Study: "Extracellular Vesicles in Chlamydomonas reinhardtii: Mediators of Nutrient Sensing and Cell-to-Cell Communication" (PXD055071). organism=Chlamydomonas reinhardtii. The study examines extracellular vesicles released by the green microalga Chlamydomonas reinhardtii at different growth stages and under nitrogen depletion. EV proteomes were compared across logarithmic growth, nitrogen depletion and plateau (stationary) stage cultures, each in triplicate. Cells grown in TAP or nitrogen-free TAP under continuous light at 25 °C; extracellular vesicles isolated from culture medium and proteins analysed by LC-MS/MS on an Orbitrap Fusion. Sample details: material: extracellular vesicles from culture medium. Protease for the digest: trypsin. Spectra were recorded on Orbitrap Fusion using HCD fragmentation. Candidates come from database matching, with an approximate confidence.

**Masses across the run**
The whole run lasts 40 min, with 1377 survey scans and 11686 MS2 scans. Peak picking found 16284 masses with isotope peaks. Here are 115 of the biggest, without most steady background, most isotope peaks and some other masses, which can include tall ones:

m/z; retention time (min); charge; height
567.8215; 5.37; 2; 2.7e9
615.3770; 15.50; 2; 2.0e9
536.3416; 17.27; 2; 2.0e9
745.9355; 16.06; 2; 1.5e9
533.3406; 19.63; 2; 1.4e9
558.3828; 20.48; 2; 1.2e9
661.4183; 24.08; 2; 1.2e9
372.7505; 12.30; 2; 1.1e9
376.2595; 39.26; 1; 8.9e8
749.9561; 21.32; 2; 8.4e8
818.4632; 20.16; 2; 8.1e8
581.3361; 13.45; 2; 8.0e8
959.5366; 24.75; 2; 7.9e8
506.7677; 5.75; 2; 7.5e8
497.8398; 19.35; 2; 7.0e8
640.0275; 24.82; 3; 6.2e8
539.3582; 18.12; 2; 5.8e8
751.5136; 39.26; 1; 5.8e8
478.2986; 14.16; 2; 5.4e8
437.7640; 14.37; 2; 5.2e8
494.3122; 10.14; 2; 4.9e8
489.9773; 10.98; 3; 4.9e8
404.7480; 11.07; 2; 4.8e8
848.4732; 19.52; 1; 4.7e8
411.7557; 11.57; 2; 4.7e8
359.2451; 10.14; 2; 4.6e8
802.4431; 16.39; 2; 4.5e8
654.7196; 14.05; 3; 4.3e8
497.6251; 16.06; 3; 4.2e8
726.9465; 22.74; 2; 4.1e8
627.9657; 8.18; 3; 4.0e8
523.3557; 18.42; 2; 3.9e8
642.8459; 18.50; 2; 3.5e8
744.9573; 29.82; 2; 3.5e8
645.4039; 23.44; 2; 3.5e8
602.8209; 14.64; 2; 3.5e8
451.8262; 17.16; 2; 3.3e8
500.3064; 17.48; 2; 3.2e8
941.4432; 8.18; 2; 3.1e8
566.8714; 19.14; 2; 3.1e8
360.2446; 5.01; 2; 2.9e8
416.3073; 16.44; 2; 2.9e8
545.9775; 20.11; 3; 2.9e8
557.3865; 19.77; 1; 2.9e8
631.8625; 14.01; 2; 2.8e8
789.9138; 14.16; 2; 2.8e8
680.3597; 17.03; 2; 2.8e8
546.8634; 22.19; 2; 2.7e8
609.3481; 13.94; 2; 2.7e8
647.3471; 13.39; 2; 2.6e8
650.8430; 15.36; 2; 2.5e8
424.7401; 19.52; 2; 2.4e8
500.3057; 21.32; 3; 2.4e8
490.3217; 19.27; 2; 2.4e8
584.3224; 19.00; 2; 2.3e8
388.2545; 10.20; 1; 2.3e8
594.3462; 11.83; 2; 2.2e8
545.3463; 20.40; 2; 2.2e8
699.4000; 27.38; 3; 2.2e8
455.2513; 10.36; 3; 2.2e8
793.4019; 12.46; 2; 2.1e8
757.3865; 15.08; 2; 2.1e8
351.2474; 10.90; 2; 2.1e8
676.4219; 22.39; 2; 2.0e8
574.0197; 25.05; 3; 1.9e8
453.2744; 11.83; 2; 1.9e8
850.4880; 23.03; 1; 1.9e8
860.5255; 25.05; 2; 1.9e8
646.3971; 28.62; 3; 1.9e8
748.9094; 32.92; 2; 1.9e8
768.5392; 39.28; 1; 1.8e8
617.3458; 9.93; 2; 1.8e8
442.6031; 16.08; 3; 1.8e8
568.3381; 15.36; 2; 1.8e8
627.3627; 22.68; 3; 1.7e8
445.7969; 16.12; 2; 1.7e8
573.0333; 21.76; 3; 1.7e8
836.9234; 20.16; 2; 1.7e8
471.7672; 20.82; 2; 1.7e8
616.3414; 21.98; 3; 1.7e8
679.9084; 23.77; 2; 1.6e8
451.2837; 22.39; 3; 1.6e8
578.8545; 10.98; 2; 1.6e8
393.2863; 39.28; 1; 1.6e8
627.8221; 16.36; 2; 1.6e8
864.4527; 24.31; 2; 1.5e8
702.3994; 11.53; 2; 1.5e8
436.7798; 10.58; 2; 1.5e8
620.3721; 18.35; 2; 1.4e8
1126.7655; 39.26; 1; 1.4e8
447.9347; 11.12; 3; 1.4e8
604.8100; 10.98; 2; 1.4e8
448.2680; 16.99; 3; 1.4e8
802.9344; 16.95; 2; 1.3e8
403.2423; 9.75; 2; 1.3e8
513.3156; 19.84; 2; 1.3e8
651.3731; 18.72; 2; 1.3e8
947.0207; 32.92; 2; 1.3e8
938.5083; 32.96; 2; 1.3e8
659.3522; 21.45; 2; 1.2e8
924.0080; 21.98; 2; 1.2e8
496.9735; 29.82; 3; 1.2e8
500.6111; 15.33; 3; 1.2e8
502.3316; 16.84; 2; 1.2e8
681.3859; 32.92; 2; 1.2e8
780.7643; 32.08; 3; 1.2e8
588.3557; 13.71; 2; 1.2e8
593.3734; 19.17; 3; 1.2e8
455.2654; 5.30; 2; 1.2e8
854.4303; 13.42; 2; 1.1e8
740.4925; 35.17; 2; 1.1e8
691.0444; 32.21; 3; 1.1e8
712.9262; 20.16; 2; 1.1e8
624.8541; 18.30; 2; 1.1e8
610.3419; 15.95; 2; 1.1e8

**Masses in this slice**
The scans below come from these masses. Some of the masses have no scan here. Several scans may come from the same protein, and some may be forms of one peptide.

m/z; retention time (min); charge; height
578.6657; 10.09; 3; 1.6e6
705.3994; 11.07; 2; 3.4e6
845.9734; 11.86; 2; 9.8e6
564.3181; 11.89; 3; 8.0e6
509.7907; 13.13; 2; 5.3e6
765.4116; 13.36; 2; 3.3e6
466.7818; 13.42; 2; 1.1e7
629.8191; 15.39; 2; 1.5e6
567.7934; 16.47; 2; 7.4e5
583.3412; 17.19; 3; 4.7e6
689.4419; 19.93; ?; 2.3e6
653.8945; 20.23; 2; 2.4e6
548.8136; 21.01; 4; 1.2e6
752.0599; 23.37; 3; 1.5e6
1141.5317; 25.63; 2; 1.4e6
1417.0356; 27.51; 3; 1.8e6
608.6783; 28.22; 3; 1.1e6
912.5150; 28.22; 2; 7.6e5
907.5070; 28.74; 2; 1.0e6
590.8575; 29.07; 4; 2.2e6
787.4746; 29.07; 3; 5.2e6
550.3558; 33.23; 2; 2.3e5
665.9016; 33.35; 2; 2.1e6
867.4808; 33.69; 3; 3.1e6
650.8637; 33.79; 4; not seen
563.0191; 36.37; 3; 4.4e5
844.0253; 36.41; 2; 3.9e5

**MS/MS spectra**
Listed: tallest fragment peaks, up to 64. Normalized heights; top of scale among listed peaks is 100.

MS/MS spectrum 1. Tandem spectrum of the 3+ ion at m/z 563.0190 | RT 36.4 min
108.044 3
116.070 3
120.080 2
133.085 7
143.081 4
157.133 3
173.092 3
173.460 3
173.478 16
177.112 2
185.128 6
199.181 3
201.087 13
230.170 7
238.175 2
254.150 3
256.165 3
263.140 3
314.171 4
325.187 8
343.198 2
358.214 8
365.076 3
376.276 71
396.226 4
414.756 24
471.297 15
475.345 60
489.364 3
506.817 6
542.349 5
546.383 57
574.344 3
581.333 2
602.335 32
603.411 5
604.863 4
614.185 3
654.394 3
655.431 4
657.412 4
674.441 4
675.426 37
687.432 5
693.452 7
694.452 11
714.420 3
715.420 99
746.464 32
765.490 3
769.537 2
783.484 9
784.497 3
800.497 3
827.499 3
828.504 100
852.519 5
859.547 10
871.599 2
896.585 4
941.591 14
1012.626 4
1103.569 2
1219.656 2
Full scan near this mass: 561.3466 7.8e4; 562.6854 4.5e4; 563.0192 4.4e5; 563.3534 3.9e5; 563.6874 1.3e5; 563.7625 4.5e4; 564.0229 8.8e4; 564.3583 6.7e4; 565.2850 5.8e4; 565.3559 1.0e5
Fragment annotation: 828.504 is b6; 715.420 is b5; 376.276 is y1; 475.345 is y2; 546.383 is y3; 675.426 is y4; 746.464 is y5; 602.335 is b4; 941.591 is b7; 201.087 is int AE; 859.547 is y6; 230.170 is tag ion; 185.128 is int LA; 657.412 is y4-H2O; 314.171 is int LAE; 1012.626 is b8; 173.092 is int AE-CO; 157.133 is int LA-CO; 574.344 is a4; 238.175 is y2²⁺
Ranked matches:
1. [TMT6plex]-DSGLLLLAEAVK[TMT6plex], 0.99
Protein: Uncharacterized protein (CHLRE_06g291850v5, A0A2K3DQB9)

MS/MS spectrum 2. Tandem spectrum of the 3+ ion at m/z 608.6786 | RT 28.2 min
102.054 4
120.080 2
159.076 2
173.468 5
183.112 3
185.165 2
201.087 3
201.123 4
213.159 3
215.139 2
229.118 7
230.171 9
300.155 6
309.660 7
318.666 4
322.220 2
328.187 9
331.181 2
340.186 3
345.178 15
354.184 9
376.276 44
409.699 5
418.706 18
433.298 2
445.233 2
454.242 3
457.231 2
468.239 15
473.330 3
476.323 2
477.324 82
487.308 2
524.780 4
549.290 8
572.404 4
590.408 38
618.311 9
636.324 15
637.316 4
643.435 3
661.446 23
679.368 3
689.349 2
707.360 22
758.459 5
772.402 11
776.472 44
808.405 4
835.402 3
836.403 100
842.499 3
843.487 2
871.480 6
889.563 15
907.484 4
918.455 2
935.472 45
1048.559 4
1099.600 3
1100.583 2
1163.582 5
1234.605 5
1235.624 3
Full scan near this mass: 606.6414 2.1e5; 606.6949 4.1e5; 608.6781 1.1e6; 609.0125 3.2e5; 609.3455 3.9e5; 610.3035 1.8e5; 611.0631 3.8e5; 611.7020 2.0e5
Fragment annotation: 836.403 is b6; 477.324 is y2; 935.472 is b7; 376.276 is y1; 776.472 is y5; 590.408 is y3; 661.446 is y4; 707.360 is b5; 636.324 is b4; 889.563 is y6; 772.402 is b6-CH4SO; 328.187 is int VLD; 230.171 is tag ion; 618.311 is b4-H2O; 549.290 is b3; 229.118 is int EV; 300.155 is int AEV; 1163.582 is b9; 758.459 is y5-H2O; 808.405 is a6; 1048.559 is b8; 102.054 is E immonium; 201.123 is int EV-CO; 213.159 is int VL; 201.087 is int AE; 643.435 is y4-H2O; 679.368 is a5; 322.220 is y4-H2O²⁺; 185.165 is int VL-CO; 159.076 is int SA; 457.231 is int EVLD; 215.139 is int LT; 689.349 is b5-H2O
Ranked matches:
1. [TMT6plex]-ATM[Oxidation]SAEVLDALTK[TMT6plex], 0.99
Protein: Malate dehydrogenase, mitochondrial (Q42686)

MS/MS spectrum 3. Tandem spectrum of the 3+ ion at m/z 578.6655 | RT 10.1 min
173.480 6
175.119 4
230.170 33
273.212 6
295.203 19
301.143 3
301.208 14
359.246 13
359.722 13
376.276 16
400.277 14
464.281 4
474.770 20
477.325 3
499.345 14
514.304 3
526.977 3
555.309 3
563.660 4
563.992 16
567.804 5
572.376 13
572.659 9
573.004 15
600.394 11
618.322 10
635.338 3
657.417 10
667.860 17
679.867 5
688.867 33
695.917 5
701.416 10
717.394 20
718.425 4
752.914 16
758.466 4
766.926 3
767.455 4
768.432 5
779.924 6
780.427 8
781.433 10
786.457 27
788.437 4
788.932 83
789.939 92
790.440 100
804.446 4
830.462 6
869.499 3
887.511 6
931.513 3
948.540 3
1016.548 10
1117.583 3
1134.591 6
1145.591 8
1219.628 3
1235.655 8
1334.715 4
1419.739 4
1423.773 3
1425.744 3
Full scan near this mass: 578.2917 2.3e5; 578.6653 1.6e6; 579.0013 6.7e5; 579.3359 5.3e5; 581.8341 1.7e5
Fragment annotation: 230.170 is tag ion; 786.457 is b6; 474.770 is y6²⁺; 717.394 is y11²⁺; 295.203 is y3²⁺; 667.860 is y10²⁺; 376.276 is y1; 499.345 is b3; 301.208 is b1; 400.277 is b2; 359.722 is y4²⁺; 572.376 is y3-NH3; 359.246 is y1-NH3; 600.394 is b4; 701.416 is y4-NH3; 1016.548 is b8; 657.417 is b5; 618.322 is y9²⁺; 572.659 is precursor-H2O³⁺; 1235.655 is y9; 1145.591 is b9; 887.511 is b7; 830.462 is y5-NH3; 1134.591 is y8; 273.212 is a1; 679.867 is b11²⁺; 567.804 is y8²⁺; 758.466 is a6; 1334.715 is y10; 931.513 is y6-NH3; 948.540 is y6; 869.499 is b7-H2O
Ranked matches:
1. [TMT6plex]-AVVTGETEEGRK[TMT6plex], 0.99
Protein: Uncharacterized protein (CHLRE_06g291850v5, A0A2K3DQB9)

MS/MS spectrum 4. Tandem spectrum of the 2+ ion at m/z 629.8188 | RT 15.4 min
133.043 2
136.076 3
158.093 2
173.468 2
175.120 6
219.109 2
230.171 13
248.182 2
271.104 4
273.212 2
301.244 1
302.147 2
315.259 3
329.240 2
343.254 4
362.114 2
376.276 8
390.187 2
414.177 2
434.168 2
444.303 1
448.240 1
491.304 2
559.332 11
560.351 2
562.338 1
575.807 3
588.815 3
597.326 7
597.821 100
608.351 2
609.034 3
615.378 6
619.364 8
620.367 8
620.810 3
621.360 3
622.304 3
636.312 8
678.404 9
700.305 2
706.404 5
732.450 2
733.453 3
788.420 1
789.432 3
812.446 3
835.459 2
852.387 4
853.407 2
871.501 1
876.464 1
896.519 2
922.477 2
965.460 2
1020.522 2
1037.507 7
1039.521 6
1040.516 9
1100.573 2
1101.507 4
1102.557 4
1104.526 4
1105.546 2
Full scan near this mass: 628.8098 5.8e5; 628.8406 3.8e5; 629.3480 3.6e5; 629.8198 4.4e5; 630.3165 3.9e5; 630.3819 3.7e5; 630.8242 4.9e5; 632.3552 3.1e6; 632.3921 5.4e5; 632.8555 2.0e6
Fragment annotation: 597.821 is precursor-CH4SO²⁺; 230.171 is tag ion; 559.332 is b3; 678.404 is a4; 636.312 is y6-CH4SO; 175.120 is y1; 706.404 is b4; 852.387 is y8-CH4SO; 343.254 is b1; 620.810 is precursor-H2O²⁺; 789.432 is b5-CH4SO; 315.259 is a1; 158.093 is y1-NH3; 700.305 is y6; 302.147 is y3-NH3; 1020.522 is b8-CH4SO; 876.464 is b6-CH4SO; 444.303 is b2
Ranked matches:
1. [TMT6plex]-LTDFM[Oxidation]SSGR, 0.90
Protein: Nucleoside diphosphate kinase (CHLRE_12g558700v5, A8JGW5)

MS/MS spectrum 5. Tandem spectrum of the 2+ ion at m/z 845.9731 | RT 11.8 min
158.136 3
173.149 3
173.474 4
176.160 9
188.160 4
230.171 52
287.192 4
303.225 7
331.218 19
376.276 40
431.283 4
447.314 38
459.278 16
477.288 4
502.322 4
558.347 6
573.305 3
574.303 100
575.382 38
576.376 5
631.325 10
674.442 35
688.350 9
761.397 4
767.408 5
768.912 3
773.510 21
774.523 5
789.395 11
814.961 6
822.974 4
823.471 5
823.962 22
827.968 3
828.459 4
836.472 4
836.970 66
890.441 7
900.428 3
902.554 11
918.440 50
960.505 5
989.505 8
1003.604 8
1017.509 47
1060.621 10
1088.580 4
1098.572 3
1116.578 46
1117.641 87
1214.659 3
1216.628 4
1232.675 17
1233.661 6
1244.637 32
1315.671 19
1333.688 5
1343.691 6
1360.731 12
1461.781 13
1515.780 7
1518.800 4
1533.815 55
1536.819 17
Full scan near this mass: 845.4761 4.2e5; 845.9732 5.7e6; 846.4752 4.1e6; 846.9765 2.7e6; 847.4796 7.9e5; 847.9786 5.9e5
Fragment annotation: 574.303 is b3; 1117.641 is y9; 836.970 is precursor-H2O²⁺; 230.171 is tag ion; 918.440 is b7; 1017.509 is b8; 1116.578 is b9; 376.276 is y1; 447.314 is y2; 674.442 is y4; 1244.637 is b10; 773.510 is y5; 1315.671 is b11; 331.218 is b1; 1232.675 is y10; 459.278 is b2; 1360.731 is y11; 789.395 is b6; 902.554 is y6; 631.325 is b4; 1060.621 is y8; 688.350 is b5; 1003.604 is y7; 303.225 is a1; 890.441 is a7; 558.347 is y3-NH3; 431.283 is a2; 1088.580 is a9; 761.397 is a6; 1098.572 is b9-H2O; 900.428 is b7-H2O; 1214.659 is y10-H2O
Ranked matches:
1. [TMT6plex]-TQDGGTEVVQAK[TMT6plex], 0.99
Protein: Malate dehydrogenase, mitochondrial (Q42686)

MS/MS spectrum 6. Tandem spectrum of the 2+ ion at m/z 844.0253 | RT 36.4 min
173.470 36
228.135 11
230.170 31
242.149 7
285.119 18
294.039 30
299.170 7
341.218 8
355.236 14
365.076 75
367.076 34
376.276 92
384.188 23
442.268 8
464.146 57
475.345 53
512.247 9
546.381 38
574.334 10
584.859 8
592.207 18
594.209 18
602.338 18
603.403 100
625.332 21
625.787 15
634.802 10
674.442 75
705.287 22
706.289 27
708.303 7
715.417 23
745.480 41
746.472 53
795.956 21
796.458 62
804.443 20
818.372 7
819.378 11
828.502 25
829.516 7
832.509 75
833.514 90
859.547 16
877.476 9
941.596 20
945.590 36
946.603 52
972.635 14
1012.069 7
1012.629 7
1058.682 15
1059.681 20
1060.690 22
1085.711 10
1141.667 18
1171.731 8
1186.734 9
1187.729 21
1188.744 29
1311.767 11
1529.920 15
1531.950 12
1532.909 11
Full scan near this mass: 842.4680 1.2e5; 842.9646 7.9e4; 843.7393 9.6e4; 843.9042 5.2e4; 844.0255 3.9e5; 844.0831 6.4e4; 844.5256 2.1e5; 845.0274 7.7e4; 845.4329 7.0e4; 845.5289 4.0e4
Same neutral mass as scan 1, in a different charge state and at about the same time. The peaks in common include scan 1's b6, b7, b8, y1, y2, y3, y5 and y6.
Fragment annotation: 376.276 is y1; 475.345 is y2; 746.472 is y5; 546.381 is y3; 230.170 is tag ion; 828.502 is b6; 715.417 is b5; 941.596 is b7; 602.338 is b4; 1141.667 is b9; 859.547 is y6; 972.635 is y7; 1311.767 is b11; 1085.711 is y8; 1012.629 is b8
Ranked matches:
1. [TMT6plex]-DSGLLLLAEAVK[TMT6plex], 0.99
Protein: Uncharacterized protein (CHLRE_06g291850v5, A0A2K3DQB9)

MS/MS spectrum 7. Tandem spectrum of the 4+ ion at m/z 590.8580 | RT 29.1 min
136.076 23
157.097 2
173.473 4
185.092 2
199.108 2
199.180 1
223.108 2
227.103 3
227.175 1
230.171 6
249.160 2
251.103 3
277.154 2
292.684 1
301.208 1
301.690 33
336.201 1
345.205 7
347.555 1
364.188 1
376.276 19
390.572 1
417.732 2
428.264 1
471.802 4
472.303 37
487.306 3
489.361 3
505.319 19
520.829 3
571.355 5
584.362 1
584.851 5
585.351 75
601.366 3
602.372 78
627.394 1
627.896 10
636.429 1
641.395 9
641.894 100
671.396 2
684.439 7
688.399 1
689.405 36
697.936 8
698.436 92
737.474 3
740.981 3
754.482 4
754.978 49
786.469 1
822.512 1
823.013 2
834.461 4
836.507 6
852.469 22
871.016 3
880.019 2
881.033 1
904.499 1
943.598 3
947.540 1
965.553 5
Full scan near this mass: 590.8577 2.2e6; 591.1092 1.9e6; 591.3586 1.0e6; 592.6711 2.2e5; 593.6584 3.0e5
Fragment annotation: 641.894 is b8²⁺; 698.436 is b9²⁺; 602.372 is y3; 585.351 is b7²⁺; 754.978 is b10²⁺; 472.303 is b5²⁺; 689.405 is y4; 301.690 is y3²⁺; 136.076 is Y immonium; 852.469 is y5; 376.276 is y1; 505.319 is y2; 345.205 is y4²⁺; 836.507 is b11²⁺; 230.171 is tag ion; 965.553 is y6; 834.461 is y5-H2O; 227.103 is int PE; 943.598 is b5; 487.306 is y2-H2O; 520.829 is b6²⁺; 251.103 is int YS; 871.016 is b12-H2O²⁺; 223.108 is int YS-CO; 199.108 is int PE-CO; 157.097 is int SP-CO; 417.732 is y5-H2O²⁺; 277.154 is int LY; 880.019 is b12²⁺; 249.160 is int LY-CO; 671.396 is y4-H2O; 185.092 is int SP; 336.201 is y4-H2O²⁺; 364.188 is int LYS; 584.362 is y3-H2O; 947.540 is y6-H2O; 301.208 is b1; 292.684 is y3-H2O²⁺; 199.180 is int II-CO; 227.175 is int II
Ranked matches:
1. [TMT6plex]-ALGK[TMT6plex]DPEIILYSPEK[TMT6plex], 0.99
Protein: NAD-dependent epimerase/dehydratase domain-containing protein (CHLRE_10g440050v5, A8IIK4)

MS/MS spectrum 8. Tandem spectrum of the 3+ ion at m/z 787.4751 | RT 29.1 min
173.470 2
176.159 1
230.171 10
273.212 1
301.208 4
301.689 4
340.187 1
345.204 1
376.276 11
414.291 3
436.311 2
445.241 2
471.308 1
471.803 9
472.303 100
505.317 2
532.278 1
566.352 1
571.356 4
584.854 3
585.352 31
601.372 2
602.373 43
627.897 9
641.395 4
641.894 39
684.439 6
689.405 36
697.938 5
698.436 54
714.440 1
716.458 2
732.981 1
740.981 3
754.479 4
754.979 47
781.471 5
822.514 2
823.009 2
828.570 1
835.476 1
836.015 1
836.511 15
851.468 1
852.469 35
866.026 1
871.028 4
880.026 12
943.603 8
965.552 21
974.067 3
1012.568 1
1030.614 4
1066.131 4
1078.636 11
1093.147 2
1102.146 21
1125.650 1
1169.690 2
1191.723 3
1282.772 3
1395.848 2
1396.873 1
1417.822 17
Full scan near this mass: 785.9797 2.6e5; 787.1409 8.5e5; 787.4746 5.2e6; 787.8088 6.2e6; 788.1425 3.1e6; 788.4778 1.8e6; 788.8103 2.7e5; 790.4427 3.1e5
The same neutral mass as scan 7, at another charge and at about the same time. Shared peaks include scan 7's y1, y2, y3, y3²⁺, y4, y4²⁺, y5 and y6.
Fragment annotation: 472.303 is b5²⁺; 698.436 is b9²⁺; 754.979 is b10²⁺; 602.373 is y3; 641.894 is b8²⁺; 689.405 is y4; 852.469 is y5; 585.352 is b7²⁺; 965.552 is y6; 1417.822 is y10; 836.511 is b11²⁺; 880.026 is b12²⁺; 1078.636 is y7; 376.276 is y1; 230.171 is tag ion; 943.603 is b5; 781.471 is precursor-H2O³⁺; 301.689 is y3²⁺; 301.208 is b1; 871.028 is b12-H2O²⁺; 1030.614 is y14²⁺; 974.067 is y13²⁺; 1282.772 is b8; 1191.723 is y8; 414.291 is b2; 1169.690 is b7; 505.317 is y2; 273.212 is a1; 340.187 is int PEI; 828.570 is b4; 566.352 is int PEIIL; 345.204 is y4²⁺
Ranked matches:
1. [TMT6plex]-ALGK[TMT6plex]DPEIILYSPEK[TMT6plex], 0.99
Protein: NAD-dependent epimerase/dehydratase domain-containing protein (CHLRE_10g440050v5, A8IIK4)

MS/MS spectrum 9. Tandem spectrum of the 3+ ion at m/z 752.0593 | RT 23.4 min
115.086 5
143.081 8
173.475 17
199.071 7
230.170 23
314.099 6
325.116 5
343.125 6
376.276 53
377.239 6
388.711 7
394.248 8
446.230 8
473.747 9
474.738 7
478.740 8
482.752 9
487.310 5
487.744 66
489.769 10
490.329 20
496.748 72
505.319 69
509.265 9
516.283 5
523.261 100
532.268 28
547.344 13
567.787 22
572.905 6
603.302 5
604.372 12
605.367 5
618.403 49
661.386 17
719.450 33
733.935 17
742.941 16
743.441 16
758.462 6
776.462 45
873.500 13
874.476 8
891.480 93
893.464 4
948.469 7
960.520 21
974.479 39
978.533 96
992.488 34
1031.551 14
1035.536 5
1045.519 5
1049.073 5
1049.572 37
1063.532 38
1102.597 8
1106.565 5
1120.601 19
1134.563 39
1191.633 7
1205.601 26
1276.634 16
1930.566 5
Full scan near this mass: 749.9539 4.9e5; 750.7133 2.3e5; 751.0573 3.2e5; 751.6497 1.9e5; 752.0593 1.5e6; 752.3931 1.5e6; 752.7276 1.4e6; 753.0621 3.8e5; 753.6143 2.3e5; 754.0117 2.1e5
Fragment annotation: 978.533 is y7; 505.319 is y2; 376.276 is y1; 618.403 is y3; 974.479 is b8-H2O; 1134.563 is b10; 1063.532 is b9; 1049.572 is y8; 992.488 is b8; 719.450 is y4; 1205.601 is b11; 230.170 is tag ion; 960.520 is y7-H2O; 1120.601 is y9; 661.386 is b5; 1276.634 is b12; 1031.551 is y8-H2O; 547.344 is b3; 604.372 is b4; 489.769 is y7²⁺; 143.081 is int AA; 874.476 is y6-NH3; 1102.597 is y9-H2O; 1191.633 is y10; 377.239 is b1; 758.462 is y5-H2O; 1035.536 is a9; 1106.565 is a10; 1045.519 is b9-H2O; 115.086 is int AA-CO; 516.283 is y8-H2O²⁺; 487.310 is y2-H2O
Ranked matches:
1. [TMT6plex]-FLGGGDDTAAAASN[Deamidated]GTLEK[TMT6plex], 0.98
Protein: Uncharacterized protein (CHLRE_12g550400v5, A8IYH1)

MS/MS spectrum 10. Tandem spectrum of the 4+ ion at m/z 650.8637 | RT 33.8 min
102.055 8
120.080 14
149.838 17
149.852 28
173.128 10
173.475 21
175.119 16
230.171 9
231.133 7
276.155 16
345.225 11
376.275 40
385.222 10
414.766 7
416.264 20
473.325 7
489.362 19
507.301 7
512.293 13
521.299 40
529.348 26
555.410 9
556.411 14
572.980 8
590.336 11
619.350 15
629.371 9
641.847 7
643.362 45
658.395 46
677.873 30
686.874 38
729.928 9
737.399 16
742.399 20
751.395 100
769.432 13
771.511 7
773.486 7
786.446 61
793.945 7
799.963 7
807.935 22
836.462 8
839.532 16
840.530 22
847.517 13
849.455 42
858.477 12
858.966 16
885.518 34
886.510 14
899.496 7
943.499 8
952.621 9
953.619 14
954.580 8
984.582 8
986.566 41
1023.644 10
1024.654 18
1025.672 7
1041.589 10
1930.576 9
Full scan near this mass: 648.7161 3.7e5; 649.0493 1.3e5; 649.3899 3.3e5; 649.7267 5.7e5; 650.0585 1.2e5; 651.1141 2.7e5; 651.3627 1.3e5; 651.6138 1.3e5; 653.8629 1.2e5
Fragment annotation: 751.395 is b12²⁺; 786.446 is y7; 658.395 is y6; 643.362 is b10²⁺; 849.455 is b14-H2O²⁺; 986.566 is y9; 521.299 is b8²⁺; 686.874 is b11²⁺; 885.518 is y8; 677.873 is b11-H2O²⁺; 529.348 is y5; 807.935 is b13²⁺; 416.264 is y4; 742.399 is b12-H2O²⁺; 175.119 is y1; 120.080 is F immonium; 512.293 is b8-H2O²⁺; 769.432 is y7-NH3; 858.477 is b14²⁺; 345.225 is y3; 1041.589 is b8; 230.171 is tag ion; 102.055 is E immonium; 899.496 is b15-NH3²⁺
Ranked matches:
1. [TMT6plex]-DRPTAALSPFSELTVQELAAVR, 0.99
Protein: Amine oxidase (CHLRE_13g572750v5, A0A2K3CZT6)

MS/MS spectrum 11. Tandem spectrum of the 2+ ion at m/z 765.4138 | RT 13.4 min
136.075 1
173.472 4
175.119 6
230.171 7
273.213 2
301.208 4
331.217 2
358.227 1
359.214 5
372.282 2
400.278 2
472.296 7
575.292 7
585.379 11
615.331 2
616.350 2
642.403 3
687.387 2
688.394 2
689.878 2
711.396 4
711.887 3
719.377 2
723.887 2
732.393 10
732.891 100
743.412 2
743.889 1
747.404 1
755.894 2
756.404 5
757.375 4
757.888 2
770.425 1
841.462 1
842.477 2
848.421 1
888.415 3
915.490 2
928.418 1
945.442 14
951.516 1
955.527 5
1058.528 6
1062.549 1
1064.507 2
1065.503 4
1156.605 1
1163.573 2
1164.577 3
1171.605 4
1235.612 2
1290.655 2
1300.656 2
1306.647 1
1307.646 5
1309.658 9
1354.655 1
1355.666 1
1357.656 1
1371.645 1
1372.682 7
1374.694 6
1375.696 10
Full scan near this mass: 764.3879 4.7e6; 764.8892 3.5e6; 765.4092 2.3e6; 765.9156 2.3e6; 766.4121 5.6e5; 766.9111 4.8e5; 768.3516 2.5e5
Fragment annotation: 945.442 is y9; 585.379 is b3; 575.292 is y5; 230.171 is tag ion; 472.296 is b2; 175.119 is y1; 1058.528 is y10; 359.214 is b1; 756.404 is precursor-H2O²⁺; 955.527 is b7; 1171.605 is y11; 888.415 is y8; 642.403 is b4; 331.217 is a1; 1156.605 is b9; 928.418 is y9-NH3
Ranked matches:
1. [TMT6plex]-ELIGPTDSNQAR, 0.99
Protein: Nucleoside diphosphate kinase (CHLRE_12g558700v5, A8JGW5)

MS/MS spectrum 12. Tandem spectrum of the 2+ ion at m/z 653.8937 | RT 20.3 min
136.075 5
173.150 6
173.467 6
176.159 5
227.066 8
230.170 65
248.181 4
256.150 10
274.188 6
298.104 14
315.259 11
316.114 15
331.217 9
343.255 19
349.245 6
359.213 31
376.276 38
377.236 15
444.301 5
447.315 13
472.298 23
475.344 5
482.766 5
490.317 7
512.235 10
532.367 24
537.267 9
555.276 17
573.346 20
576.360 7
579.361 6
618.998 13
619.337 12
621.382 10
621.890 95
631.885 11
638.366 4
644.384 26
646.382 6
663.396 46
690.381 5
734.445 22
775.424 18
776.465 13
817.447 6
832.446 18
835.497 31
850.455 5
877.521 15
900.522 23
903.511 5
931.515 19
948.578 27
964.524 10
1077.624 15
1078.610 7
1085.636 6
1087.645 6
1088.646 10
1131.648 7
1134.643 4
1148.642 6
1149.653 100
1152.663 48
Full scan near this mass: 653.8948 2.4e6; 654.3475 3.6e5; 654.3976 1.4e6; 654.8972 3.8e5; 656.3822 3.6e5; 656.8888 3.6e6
Fragment annotation: 230.170 is tag ion; 376.276 is y1; 359.213 is b1; 835.497 is y6; 948.578 is y7; 644.384 is b4; 532.367 is y3; 472.298 is b2; 734.445 is y5; 573.346 is b3; 931.515 is b7; 775.424 is b5; 832.446 is b6; 331.217 is a1; 646.382 is y4-NH3; 475.344 is y2; 444.301 is a2
Ranked matches:
1. [TMT6plex]-ELTAMGVK[TMT6plex], 0.99
Protein: ATP synthase gamma chain, chloroplastic (ATPC, P12113)

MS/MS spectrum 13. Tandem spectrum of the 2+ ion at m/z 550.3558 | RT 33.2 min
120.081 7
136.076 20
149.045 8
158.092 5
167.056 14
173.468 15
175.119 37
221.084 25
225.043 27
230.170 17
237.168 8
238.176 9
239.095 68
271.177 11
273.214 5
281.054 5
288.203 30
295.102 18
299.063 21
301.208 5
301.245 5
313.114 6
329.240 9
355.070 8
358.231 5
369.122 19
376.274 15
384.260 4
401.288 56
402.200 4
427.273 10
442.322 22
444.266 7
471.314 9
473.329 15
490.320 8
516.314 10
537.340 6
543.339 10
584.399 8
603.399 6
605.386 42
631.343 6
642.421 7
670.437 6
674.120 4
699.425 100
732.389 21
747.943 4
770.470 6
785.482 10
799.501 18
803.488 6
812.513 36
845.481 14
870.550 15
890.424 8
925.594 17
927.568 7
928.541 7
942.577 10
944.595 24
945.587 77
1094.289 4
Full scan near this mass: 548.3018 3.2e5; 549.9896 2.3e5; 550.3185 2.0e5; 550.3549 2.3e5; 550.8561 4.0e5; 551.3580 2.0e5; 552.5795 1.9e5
Fragment annotation: 699.425 is b5; 401.288 is y3; 175.119 is y1; 812.513 is b6; 288.203 is y2; 799.501 is y7; 230.170 is tag ion; 925.594 is b7; 271.177 is y2-NH3; 516.314 is y4; 471.314 is b3; 584.399 is b4; 301.208 is b1; 158.092 is y1-NH3; 273.214 is a1; 358.231 is b2; 384.260 is y3-NH3
Ranked matches:
1. [TMT6plex]-AGLLDLLR, 0.99
Protein: Uncharacterized protein (CHLRE_08g364000v5, A0A2K3DGQ3)

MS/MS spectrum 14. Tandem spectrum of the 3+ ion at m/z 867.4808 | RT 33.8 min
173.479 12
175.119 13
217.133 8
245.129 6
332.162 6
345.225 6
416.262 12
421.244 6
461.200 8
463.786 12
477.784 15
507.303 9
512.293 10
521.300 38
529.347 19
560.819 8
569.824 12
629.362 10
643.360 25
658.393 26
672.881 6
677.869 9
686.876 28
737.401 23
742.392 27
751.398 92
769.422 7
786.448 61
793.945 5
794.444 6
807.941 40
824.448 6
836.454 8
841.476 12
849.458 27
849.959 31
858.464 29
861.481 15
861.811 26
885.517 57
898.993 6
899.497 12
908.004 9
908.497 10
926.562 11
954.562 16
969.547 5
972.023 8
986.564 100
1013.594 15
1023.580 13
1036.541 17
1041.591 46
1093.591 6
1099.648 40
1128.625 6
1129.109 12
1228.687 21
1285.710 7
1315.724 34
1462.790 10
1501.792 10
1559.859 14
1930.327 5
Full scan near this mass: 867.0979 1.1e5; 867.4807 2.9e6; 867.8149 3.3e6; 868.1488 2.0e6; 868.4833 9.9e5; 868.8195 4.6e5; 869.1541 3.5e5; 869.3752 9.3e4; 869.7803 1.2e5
The same neutral mass as scan 10, at another charge and at about the same time. Shared peaks include scan 10's y1, y3, y4, y5, y6, y7, y8 and y9.
Fragment annotation: 986.564 is y9; 751.398 is b12²⁺; 786.448 is y7; 885.517 is y8; 1041.591 is b8; 807.941 is b13²⁺; 1099.648 is y10; 521.300 is b8²⁺; 1315.724 is y12; 849.959 is b14-H2O²⁺ 13C; 858.464 is b14²⁺; 686.876 is b11²⁺; 742.392 is b12-H2O²⁺; 849.458 is b14-H2O²⁺; 861.811 is precursor-NH3³⁺; 658.393 is y6; 643.360 is b10²⁺; 1228.687 is y11; 529.347 is y5; 1036.541 is b17²⁺; 954.562 is b7; 1013.594 is a8; 477.784 is b7²⁺; 861.481 is precursor-H2O³⁺; 1559.859 is y14; 175.119 is y1; 1023.580 is b8-H2O; 899.497 is b15-H2O²⁺ 13C; 569.824 is b9²⁺; 841.476 is b6; 416.262 is y4; 926.562 is a7; 512.293 is b8-H2O²⁺; 1462.790 is y13; 1501.792 is b12; 677.869 is b11-H2O²⁺; 908.004 is b15²⁺; 217.133 is int PF-CO; 560.819 is b9-H2O²⁺; 972.023 is b16²⁺; 1285.710 is b10; 769.422 is y7-NH3; 345.225 is y3; 421.244 is b6²⁺; 332.162 is int SPF; 898.993 is b15-H2O²⁺; 245.129 is int PF; 824.448 is b6-NH3; 969.547 is y9-NH3
Ranked matches:
1. [TMT6plex]-DRPTAALSPFSELTVQELAAVR, 0.99
Protein: Amine oxidase (CHLRE_13g572750v5, A0A2K3CZT6)

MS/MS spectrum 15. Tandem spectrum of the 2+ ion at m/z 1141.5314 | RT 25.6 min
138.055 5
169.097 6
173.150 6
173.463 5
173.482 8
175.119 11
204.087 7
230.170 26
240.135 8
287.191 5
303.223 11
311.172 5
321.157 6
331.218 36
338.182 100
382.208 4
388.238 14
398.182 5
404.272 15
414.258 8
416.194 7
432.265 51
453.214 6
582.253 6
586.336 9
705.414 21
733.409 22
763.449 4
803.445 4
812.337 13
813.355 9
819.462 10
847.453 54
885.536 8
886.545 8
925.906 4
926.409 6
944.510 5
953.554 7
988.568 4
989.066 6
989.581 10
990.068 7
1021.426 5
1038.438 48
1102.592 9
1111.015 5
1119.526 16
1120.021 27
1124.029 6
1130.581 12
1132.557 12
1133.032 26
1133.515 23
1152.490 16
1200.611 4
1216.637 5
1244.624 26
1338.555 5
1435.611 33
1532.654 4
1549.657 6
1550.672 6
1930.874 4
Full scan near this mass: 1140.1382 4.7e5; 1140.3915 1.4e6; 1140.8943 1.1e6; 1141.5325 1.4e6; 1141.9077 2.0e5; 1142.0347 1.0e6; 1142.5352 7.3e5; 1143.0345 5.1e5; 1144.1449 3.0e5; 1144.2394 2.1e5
Fragment annotation: 338.182 is y2; 847.453 is b6; 432.265 is b2; 1038.438 is y8; 331.218 is b1; 1435.611 is y11; 1244.624 is b9; 230.170 is tag ion; 733.409 is b5; 705.414 is a5; 1152.490 is y9; 404.272 is a2; 812.337 is y6; 1130.581 is b8; 303.223 is a1; 175.119 is y1; 819.462 is a6; 1102.592 is a8; 586.336 is b4; 414.258 is b2-H2O; 416.194 is int PGFN; 1550.672 is y12 13C; 926.409 is y15²⁺ 13C; 321.157 is y2-NH3; 582.253 is y4; 1549.657 is y12; 453.214 is y3; 398.182 is int NPW; 944.510 is b7; 1338.555 is y10; 1216.637 is a9; 925.906 is y15²⁺
Ranked matches:
1. [TMT6plex]-TTPGFNPWNPETEEDYR, 0.99
Protein: Amine oxidase (CHLRE_13g572750v5, A0A2K3CZT6)

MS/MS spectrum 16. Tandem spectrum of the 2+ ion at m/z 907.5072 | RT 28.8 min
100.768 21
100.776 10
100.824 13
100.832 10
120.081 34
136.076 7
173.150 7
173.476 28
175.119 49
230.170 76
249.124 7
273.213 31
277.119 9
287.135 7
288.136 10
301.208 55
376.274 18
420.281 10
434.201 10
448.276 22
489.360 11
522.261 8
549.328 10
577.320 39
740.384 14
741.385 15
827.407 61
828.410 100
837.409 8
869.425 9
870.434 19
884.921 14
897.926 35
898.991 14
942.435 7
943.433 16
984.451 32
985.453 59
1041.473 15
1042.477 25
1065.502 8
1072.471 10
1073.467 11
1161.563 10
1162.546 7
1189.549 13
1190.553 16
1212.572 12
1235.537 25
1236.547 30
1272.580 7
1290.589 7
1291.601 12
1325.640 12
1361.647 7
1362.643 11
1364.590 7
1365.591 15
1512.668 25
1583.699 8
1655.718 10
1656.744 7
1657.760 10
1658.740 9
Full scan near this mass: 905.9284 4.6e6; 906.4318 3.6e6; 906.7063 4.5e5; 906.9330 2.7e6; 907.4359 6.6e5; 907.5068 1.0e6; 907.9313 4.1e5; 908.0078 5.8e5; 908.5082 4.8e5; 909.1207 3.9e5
Fragment annotation: 230.170 is tag ion; 120.081 is F immonium; 376.274 is y1; 898.991 is precursor-NH3²⁺; 1212.572 is b9; 1325.640 is b10; 489.360 is y2; 1065.502 is b8; 837.409 is b6; 136.076 is Y immonium
Ranked matches:
1. [TMT6plex]-GLC[Carbamidomethyl]GGYNNFIIK[TMT6plex], 0.90
Protein: ATP synthase gamma chain, chloroplastic (ATPC, P12113)
Probable co-eluting peptide: [TMT6plex]-AFEYEDGFTAFER [z=2] - 175.119 is y1; 448.276 is b2; 577.320 is b3; 740.384 is b4; 827.407 is y7; 869.425 is b5; 942.435 is y8; 984.451 is b6; 1041.473 is b7

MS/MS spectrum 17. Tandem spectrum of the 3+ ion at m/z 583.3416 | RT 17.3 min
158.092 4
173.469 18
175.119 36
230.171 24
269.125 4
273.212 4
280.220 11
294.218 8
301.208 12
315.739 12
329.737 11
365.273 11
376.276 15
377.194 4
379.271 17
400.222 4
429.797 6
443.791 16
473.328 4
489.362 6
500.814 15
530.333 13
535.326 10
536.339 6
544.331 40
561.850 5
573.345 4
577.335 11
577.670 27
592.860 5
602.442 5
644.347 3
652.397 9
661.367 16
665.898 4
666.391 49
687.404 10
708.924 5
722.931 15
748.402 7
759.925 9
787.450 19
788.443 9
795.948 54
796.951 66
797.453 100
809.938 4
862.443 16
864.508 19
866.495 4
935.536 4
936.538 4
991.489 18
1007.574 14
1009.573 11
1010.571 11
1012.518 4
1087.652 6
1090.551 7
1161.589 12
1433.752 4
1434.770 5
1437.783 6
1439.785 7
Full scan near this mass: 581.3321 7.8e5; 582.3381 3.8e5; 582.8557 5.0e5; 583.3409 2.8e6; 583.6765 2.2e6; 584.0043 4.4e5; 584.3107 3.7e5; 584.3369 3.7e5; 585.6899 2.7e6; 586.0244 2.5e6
Fragment annotation: 666.391 is b8²⁺; 544.331 is b6²⁺; 175.119 is y1; 577.670 is precursor-NH3³⁺; 230.171 is tag ion; 787.450 is b10²⁺; 991.489 is y8; 379.271 is b3²⁺; 661.367 is y5; 443.791 is b4²⁺; 862.443 is y7; 500.814 is b5²⁺; 722.931 is b9²⁺; 1161.589 is y10; 577.335 is precursor-H2O³⁺; 329.737 is b2²⁺; 535.326 is b6-H2O²⁺; 294.218 is b1²⁺; 1090.551 is y9; 748.402 is y6; 1087.652 is b6; 592.860 is b7²⁺; 158.092 is y1-NH3; 400.222 is y3-NH3; 644.347 is y5-NH3
Ranked matches:
1. [TMT6plex]-K[TMT6plex]AVENSPFLER, 0.99
Protein: Histidine kinase/HSP90-like ATPase domain-containing protein (CHLRE_09g386750v5, A8J1U1)

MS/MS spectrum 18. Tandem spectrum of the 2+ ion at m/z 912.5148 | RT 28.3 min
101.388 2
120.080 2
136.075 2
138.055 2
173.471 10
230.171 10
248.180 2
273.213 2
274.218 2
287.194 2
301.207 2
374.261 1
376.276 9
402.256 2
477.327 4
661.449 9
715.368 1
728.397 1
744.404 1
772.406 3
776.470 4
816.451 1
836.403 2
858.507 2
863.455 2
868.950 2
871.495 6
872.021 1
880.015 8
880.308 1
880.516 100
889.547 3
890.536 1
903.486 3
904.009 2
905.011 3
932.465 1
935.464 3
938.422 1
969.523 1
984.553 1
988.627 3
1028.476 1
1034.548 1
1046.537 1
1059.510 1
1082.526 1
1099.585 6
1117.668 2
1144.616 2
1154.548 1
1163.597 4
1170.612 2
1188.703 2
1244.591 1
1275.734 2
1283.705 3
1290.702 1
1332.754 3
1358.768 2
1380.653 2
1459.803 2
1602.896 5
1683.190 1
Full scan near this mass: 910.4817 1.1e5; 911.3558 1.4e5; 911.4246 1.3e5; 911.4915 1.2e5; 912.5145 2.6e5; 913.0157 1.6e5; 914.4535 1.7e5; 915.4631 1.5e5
Same neutral mass as scan 2, in a different charge state and at about the same time. Shared peaks include scan 2's b6, b7, b9, y1, y2, y4, y5 and y6.
Fragment annotation: 880.516 is precursor-CH4SO²⁺; 230.171 is tag ion; 661.449 is y4; 376.276 is y1; 1099.585 is b9-CH4SO; 1163.597 is b9; 776.470 is y5; 477.327 is y2; 772.406 is b6-CH4SO; 889.547 is y6; 1283.705 is b11-CH4SO; 988.627 is y7; 935.464 is b7; 1275.734 is y10; 836.403 is b6; 904.009 is precursor-NH3²⁺; 402.256 is b2; 301.207 is b1; 1358.768 is y11-CH4SO; 1188.703 is y9; 273.213 is a1; 1117.668 is y8; 984.553 is b8-CH4SO; 374.261 is a2
Ranked matches:
1. [TMT6plex]-ATM[Oxidation]SAEVLDALTK[TMT6plex], 0.99
Protein: Malate dehydrogenase, mitochondrial (Q42686)

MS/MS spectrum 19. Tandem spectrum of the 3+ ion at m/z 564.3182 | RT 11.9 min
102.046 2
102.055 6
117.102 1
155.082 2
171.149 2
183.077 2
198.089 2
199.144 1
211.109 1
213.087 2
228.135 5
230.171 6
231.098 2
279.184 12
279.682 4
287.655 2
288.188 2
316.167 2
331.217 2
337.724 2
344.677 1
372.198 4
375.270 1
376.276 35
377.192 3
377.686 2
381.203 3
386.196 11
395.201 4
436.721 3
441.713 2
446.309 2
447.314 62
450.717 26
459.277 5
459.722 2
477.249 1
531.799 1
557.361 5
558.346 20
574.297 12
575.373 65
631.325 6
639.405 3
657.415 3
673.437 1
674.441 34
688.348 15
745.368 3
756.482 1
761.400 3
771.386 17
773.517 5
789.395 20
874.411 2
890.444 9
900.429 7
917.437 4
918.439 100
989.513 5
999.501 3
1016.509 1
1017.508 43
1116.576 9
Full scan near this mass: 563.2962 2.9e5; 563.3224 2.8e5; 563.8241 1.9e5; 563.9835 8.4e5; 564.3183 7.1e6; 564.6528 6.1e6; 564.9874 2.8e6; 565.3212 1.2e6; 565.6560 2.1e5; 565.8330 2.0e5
Same neutral mass as scan 5, at another charge and at about the same time. Recurring here: scan 5's b6, b7, b8, b9, y1, y2, y4 and y5.
Fragment annotation: 918.439 is b7; 575.373 is y3; 447.314 is y2; 1017.508 is b8; 376.276 is y1; 674.441 is y4; 789.395 is b6; 558.346 is y3-NH3; 771.386 is b6-H2O; 688.348 is b5; 1116.576 is b9; 890.444 is a7; 900.429 is b7-H2O; 102.055 is E immonium; 230.171 is tag ion; 631.325 is b4; 989.513 is a8; 557.361 is y3-H2O; 228.135 is int VQ; 459.277 is b2; 773.517 is y5; 761.400 is a6; 999.501 is b8-H2O; 657.415 is y4-NH3; 171.149 is int VV-CO; 213.087 is int TE-H2O; 288.188 is y3²⁺; 331.217 is b1; 337.724 is y4²⁺; 231.098 is int TE; 756.482 is y5-NH3; 199.144 is int VV
Ranked matches:
1. [TMT6plex]-TQDGGTEVVQAK[TMT6plex], 0.99
Protein: Malate dehydrogenase, mitochondrial (Q42686)

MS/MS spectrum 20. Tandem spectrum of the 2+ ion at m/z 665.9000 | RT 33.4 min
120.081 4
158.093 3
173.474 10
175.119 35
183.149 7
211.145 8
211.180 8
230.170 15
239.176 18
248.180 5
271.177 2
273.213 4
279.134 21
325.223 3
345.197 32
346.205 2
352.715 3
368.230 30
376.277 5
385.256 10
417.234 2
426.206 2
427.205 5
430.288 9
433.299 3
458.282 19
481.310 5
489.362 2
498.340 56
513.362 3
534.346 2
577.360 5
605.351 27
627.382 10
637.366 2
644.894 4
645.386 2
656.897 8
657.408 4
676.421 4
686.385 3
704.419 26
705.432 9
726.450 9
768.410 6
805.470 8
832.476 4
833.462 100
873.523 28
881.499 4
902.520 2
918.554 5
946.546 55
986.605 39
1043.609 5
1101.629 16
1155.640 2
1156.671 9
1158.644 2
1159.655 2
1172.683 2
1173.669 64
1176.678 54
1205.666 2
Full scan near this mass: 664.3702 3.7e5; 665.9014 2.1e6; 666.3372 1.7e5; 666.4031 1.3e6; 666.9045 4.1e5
Fragment annotation: 833.462 is b5; 498.340 is y4; 946.546 is b6; 986.605 is y8; 175.119 is y1; 345.197 is b1; 368.230 is y3-NH3; 873.523 is y7; 605.351 is b3; 704.419 is b4; 458.282 is b2; 230.170 is tag ion; 627.382 is y5; 385.256 is y3; 430.288 is a2; 726.450 is y6; 656.897 is precursor-H2O²⁺; 805.470 is a5; 211.145 is int LP; 183.149 is int LP-CO; 918.554 is a6; 481.310 is y4-NH3; 577.360 is a3; 120.081 is F immonium; 676.421 is a4; 158.093 is y1-NH3; 271.177 is y2-NH3
Ranked matches:
1. [TMT6plex]-DIFVELPIR, 0.99
Protein: Eukaryotic translation initiation factor 3 subunit H (CHLRE_16g676314v5, A8JBC8)

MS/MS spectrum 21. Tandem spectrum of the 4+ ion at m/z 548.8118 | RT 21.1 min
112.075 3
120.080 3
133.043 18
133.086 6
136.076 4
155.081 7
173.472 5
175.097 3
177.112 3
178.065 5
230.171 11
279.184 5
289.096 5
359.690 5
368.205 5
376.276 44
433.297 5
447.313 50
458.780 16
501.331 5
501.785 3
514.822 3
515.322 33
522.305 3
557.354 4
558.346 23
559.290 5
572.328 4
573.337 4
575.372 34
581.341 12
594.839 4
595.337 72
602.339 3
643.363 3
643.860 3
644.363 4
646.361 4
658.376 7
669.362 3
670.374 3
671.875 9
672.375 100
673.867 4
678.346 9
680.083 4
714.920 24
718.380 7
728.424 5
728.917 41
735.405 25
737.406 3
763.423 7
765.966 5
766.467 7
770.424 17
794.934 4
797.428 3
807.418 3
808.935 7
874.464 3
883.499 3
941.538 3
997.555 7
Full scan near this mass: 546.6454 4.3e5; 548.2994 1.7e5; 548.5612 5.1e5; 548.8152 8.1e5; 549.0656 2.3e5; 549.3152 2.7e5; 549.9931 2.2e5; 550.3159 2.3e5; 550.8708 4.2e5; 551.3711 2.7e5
Fragment annotation: none made
Ranked matches: not identified

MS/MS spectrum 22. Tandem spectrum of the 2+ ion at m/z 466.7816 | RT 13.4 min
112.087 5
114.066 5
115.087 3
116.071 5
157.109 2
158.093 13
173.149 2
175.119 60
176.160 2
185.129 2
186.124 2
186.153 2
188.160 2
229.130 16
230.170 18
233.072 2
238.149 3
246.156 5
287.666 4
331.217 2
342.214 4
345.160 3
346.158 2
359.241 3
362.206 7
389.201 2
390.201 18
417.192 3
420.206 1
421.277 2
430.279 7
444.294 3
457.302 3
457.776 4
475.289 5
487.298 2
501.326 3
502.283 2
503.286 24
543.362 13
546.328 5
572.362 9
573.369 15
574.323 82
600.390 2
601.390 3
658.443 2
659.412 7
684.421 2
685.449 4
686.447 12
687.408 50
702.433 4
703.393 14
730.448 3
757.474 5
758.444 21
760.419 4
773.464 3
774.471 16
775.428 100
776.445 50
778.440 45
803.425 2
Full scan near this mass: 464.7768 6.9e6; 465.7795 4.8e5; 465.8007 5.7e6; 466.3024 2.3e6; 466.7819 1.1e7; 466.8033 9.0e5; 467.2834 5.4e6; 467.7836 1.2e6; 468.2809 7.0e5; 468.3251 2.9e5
Fragment annotation: 574.323 is b4; 175.119 is y1; 687.408 is b5; 503.286 is b3; 758.444 is b6; 230.170 is tag ion; 229.130 is y2-NH3; 158.093 is y1-NH3; 430.279 is y4; 659.412 is a5; 475.289 is a3; 112.087 is R-NH3 immonium; 246.156 is y2; 546.328 is a4; 342.214 is y3-NH3; 457.776 is precursor-H2O²⁺; 730.448 is a6; 359.241 is y3; 185.129 is int AL; 157.109 is y1-H2O
Ranked matches:
1. [TMT6plex]-MAAALAR, 0.70
Protein: Serine/threonine-protein kinase TOR (CHLRE_09g400553v5, A0A2K3DEZ8), if the peptide is right

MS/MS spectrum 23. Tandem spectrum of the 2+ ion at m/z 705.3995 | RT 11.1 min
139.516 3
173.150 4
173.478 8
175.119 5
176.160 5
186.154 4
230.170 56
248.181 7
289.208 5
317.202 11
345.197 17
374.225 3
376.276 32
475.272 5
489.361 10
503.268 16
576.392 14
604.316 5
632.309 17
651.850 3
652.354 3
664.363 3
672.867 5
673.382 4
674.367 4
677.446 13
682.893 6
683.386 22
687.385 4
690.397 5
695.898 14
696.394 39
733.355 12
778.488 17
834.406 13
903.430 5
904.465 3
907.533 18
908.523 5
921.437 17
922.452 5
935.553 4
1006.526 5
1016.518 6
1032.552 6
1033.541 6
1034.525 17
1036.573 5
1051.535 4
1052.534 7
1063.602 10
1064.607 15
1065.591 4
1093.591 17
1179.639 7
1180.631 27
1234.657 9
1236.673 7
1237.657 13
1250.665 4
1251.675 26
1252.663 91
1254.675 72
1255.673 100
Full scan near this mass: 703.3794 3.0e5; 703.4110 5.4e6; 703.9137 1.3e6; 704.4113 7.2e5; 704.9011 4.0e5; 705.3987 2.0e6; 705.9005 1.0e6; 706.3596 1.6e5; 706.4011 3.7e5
Fragment annotation: 230.170 is tag ion; 696.394 is precursor-H2O²⁺; 376.276 is y1; 907.533 is y6; 1093.591 is y8; 921.437 is b7; 778.488 is y5; 632.309 is b4; 1034.525 is b8; 503.268 is b3; 576.392 is y3; 834.406 is b6; 677.446 is y4; 733.355 is b5; 317.202 is b1; 489.361 is y2; 1016.518 is b8-H2O; 1006.526 is a8; 475.272 is a3; 1036.573 is y7; 903.430 is b7-H2O; 604.316 is a4; 289.208 is a1; 374.225 is b2
Ranked matches:
1. [TMT6plex]-SGEETTSLK[TMT6plex], 0.99
Protein: Histidine kinase/HSP90-like ATPase domain-containing protein (CHLRE_09g386750v5, A8J1U1)

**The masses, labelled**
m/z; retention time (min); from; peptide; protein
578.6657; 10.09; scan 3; [TMT6plex]-AVVTGETEEGRK[TMT6plex]; Uncharacterized protein (A0A2K3DQB9)
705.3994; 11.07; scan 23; [TMT6plex]-SGEETTSLK[TMT6plex]; Histidine kinase/HSP90-like ATPase domain-containing protein (A8J1U1)
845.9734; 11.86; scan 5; [TMT6plex]-TQDGGTEVVQAK[TMT6plex]; Malate dehydrogenase, mitochondrial (Q42686)
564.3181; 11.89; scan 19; [TMT6plex]-TQDGGTEVVQAK[TMT6plex]; Malate dehydrogenase, mitochondrial (Q42686)
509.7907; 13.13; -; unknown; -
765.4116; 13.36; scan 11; [TMT6plex]-ELIGPTDSNQAR; Nucleoside diphosphate kinase (A8JGW5)
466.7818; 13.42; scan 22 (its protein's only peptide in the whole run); [TMT6plex]-MAAALAR (uncertain); Serine/threonine-protein kinase TOR (A0A2K3DEZ8), if the peptide is right (rests on one peptide)
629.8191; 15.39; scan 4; [TMT6plex]-LTDFM[Oxidation]SSGR; Nucleoside diphosphate kinase (A8JGW5)
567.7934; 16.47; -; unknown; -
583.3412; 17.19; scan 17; [TMT6plex]-K[TMT6plex]AVENSPFLER; Histidine kinase/HSP90-like ATPase domain-containing protein (A8J1U1)
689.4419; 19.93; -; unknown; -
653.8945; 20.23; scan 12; [TMT6plex]-ELTAMGVK[TMT6plex]; ATPC
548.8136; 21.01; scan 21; unknown; -
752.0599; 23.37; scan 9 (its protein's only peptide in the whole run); [TMT6plex]-FLGGGDDTAAAASN[Deamidated]GTLEK[TMT6plex]; Uncharacterized protein (A8IYH1) (rests on one peptide)
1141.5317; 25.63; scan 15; [TMT6plex]-TTPGFNPWNPETEEDYR; Amine oxidase (A0A2K3CZT6)
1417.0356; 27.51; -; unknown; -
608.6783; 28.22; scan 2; [TMT6plex]-ATM[Oxidation]SAEVLDALTK[TMT6plex]; Malate dehydrogenase, mitochondrial (Q42686)
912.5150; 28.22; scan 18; [TMT6plex]-ATM[Oxidation]SAEVLDALTK[TMT6plex]; Malate dehydrogenase, mitochondrial (Q42686)
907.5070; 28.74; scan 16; [TMT6plex]-GLC[Carbamidomethyl]GGYNNFIIK[TMT6plex]; ATPC
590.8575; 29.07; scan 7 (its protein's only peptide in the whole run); [TMT6plex]-ALGK[TMT6plex]DPEIILYSPEK[TMT6plex]; NAD-dependent epimerase/dehydratase domain-containing protein (A8IIK4) (rests on one peptide)
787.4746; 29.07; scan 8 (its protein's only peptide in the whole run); [TMT6plex]-ALGK[TMT6plex]DPEIILYSPEK[TMT6plex]; NAD-dependent epimerase/dehydratase domain-containing protein (A8IIK4) (rests on one peptide)
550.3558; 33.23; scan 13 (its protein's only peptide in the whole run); [TMT6plex]-AGLLDLLR; Uncharacterized protein (A0A2K3DGQ3) (rests on one peptide)
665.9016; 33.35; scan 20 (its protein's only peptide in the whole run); [TMT6plex]-DIFVELPIR; Eukaryotic translation initiation factor 3 subunit H (A8JBC8) (rests on one peptide)
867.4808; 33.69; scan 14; [TMT6plex]-DRPTAALSPFSELTVQELAAVR; Amine oxidase (A0A2K3CZT6)
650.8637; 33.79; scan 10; [TMT6plex]-DRPTAALSPFSELTVQELAAVR; Amine oxidase (A0A2K3CZT6)
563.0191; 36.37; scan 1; [TMT6plex]-DSGLLLLAEAVK[TMT6plex]; Uncharacterized protein (A0A2K3DQB9)
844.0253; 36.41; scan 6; [TMT6plex]-DSGLLLLAEAVK[TMT6plex]; Uncharacterized protein (A0A2K3DQB9)

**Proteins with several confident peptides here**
- Scans 1, 3 and 6: 2 peptides of Uncharacterized protein (CHLRE_06g291850v5, A0A2K3DQB9). These scans cover residues 461-472 and 503-514 of its 860 residues.
- Scans 2, 5, 18 and 19: 2 peptides of Malate dehydrogenase, mitochondrial (Q42686). These scans cover residues 253-265 and 267-278 of its 373 residues.
- Scans 4 and 11: 2 peptides of Nucleoside diphosphate kinase (CHLRE_12g558700v5, A8JGW5). These scans cover residues 149-157 and 174-185 of its 380 residues.
- Scans 10, 14 and 15: 2 peptides of Amine oxidase (CHLRE_13g572750v5, A0A2K3CZT6). These scans cover residues 66-87 and 365-381 of its 869 residues.
- Scans 12 and 16: 2 peptides of ATP synthase gamma chain, chloroplastic (ATPC, P12113). These scans cover residues 121-132 and 140-147 of its 358 residues.
- Scans 17 and 23: 2 peptides of Histidine kinase/HSP90-like ATPase domain-containing protein (CHLRE_09g386750v5, A8J1U1). These scans cover residues 443-451 and 473-483 of its 705 residues.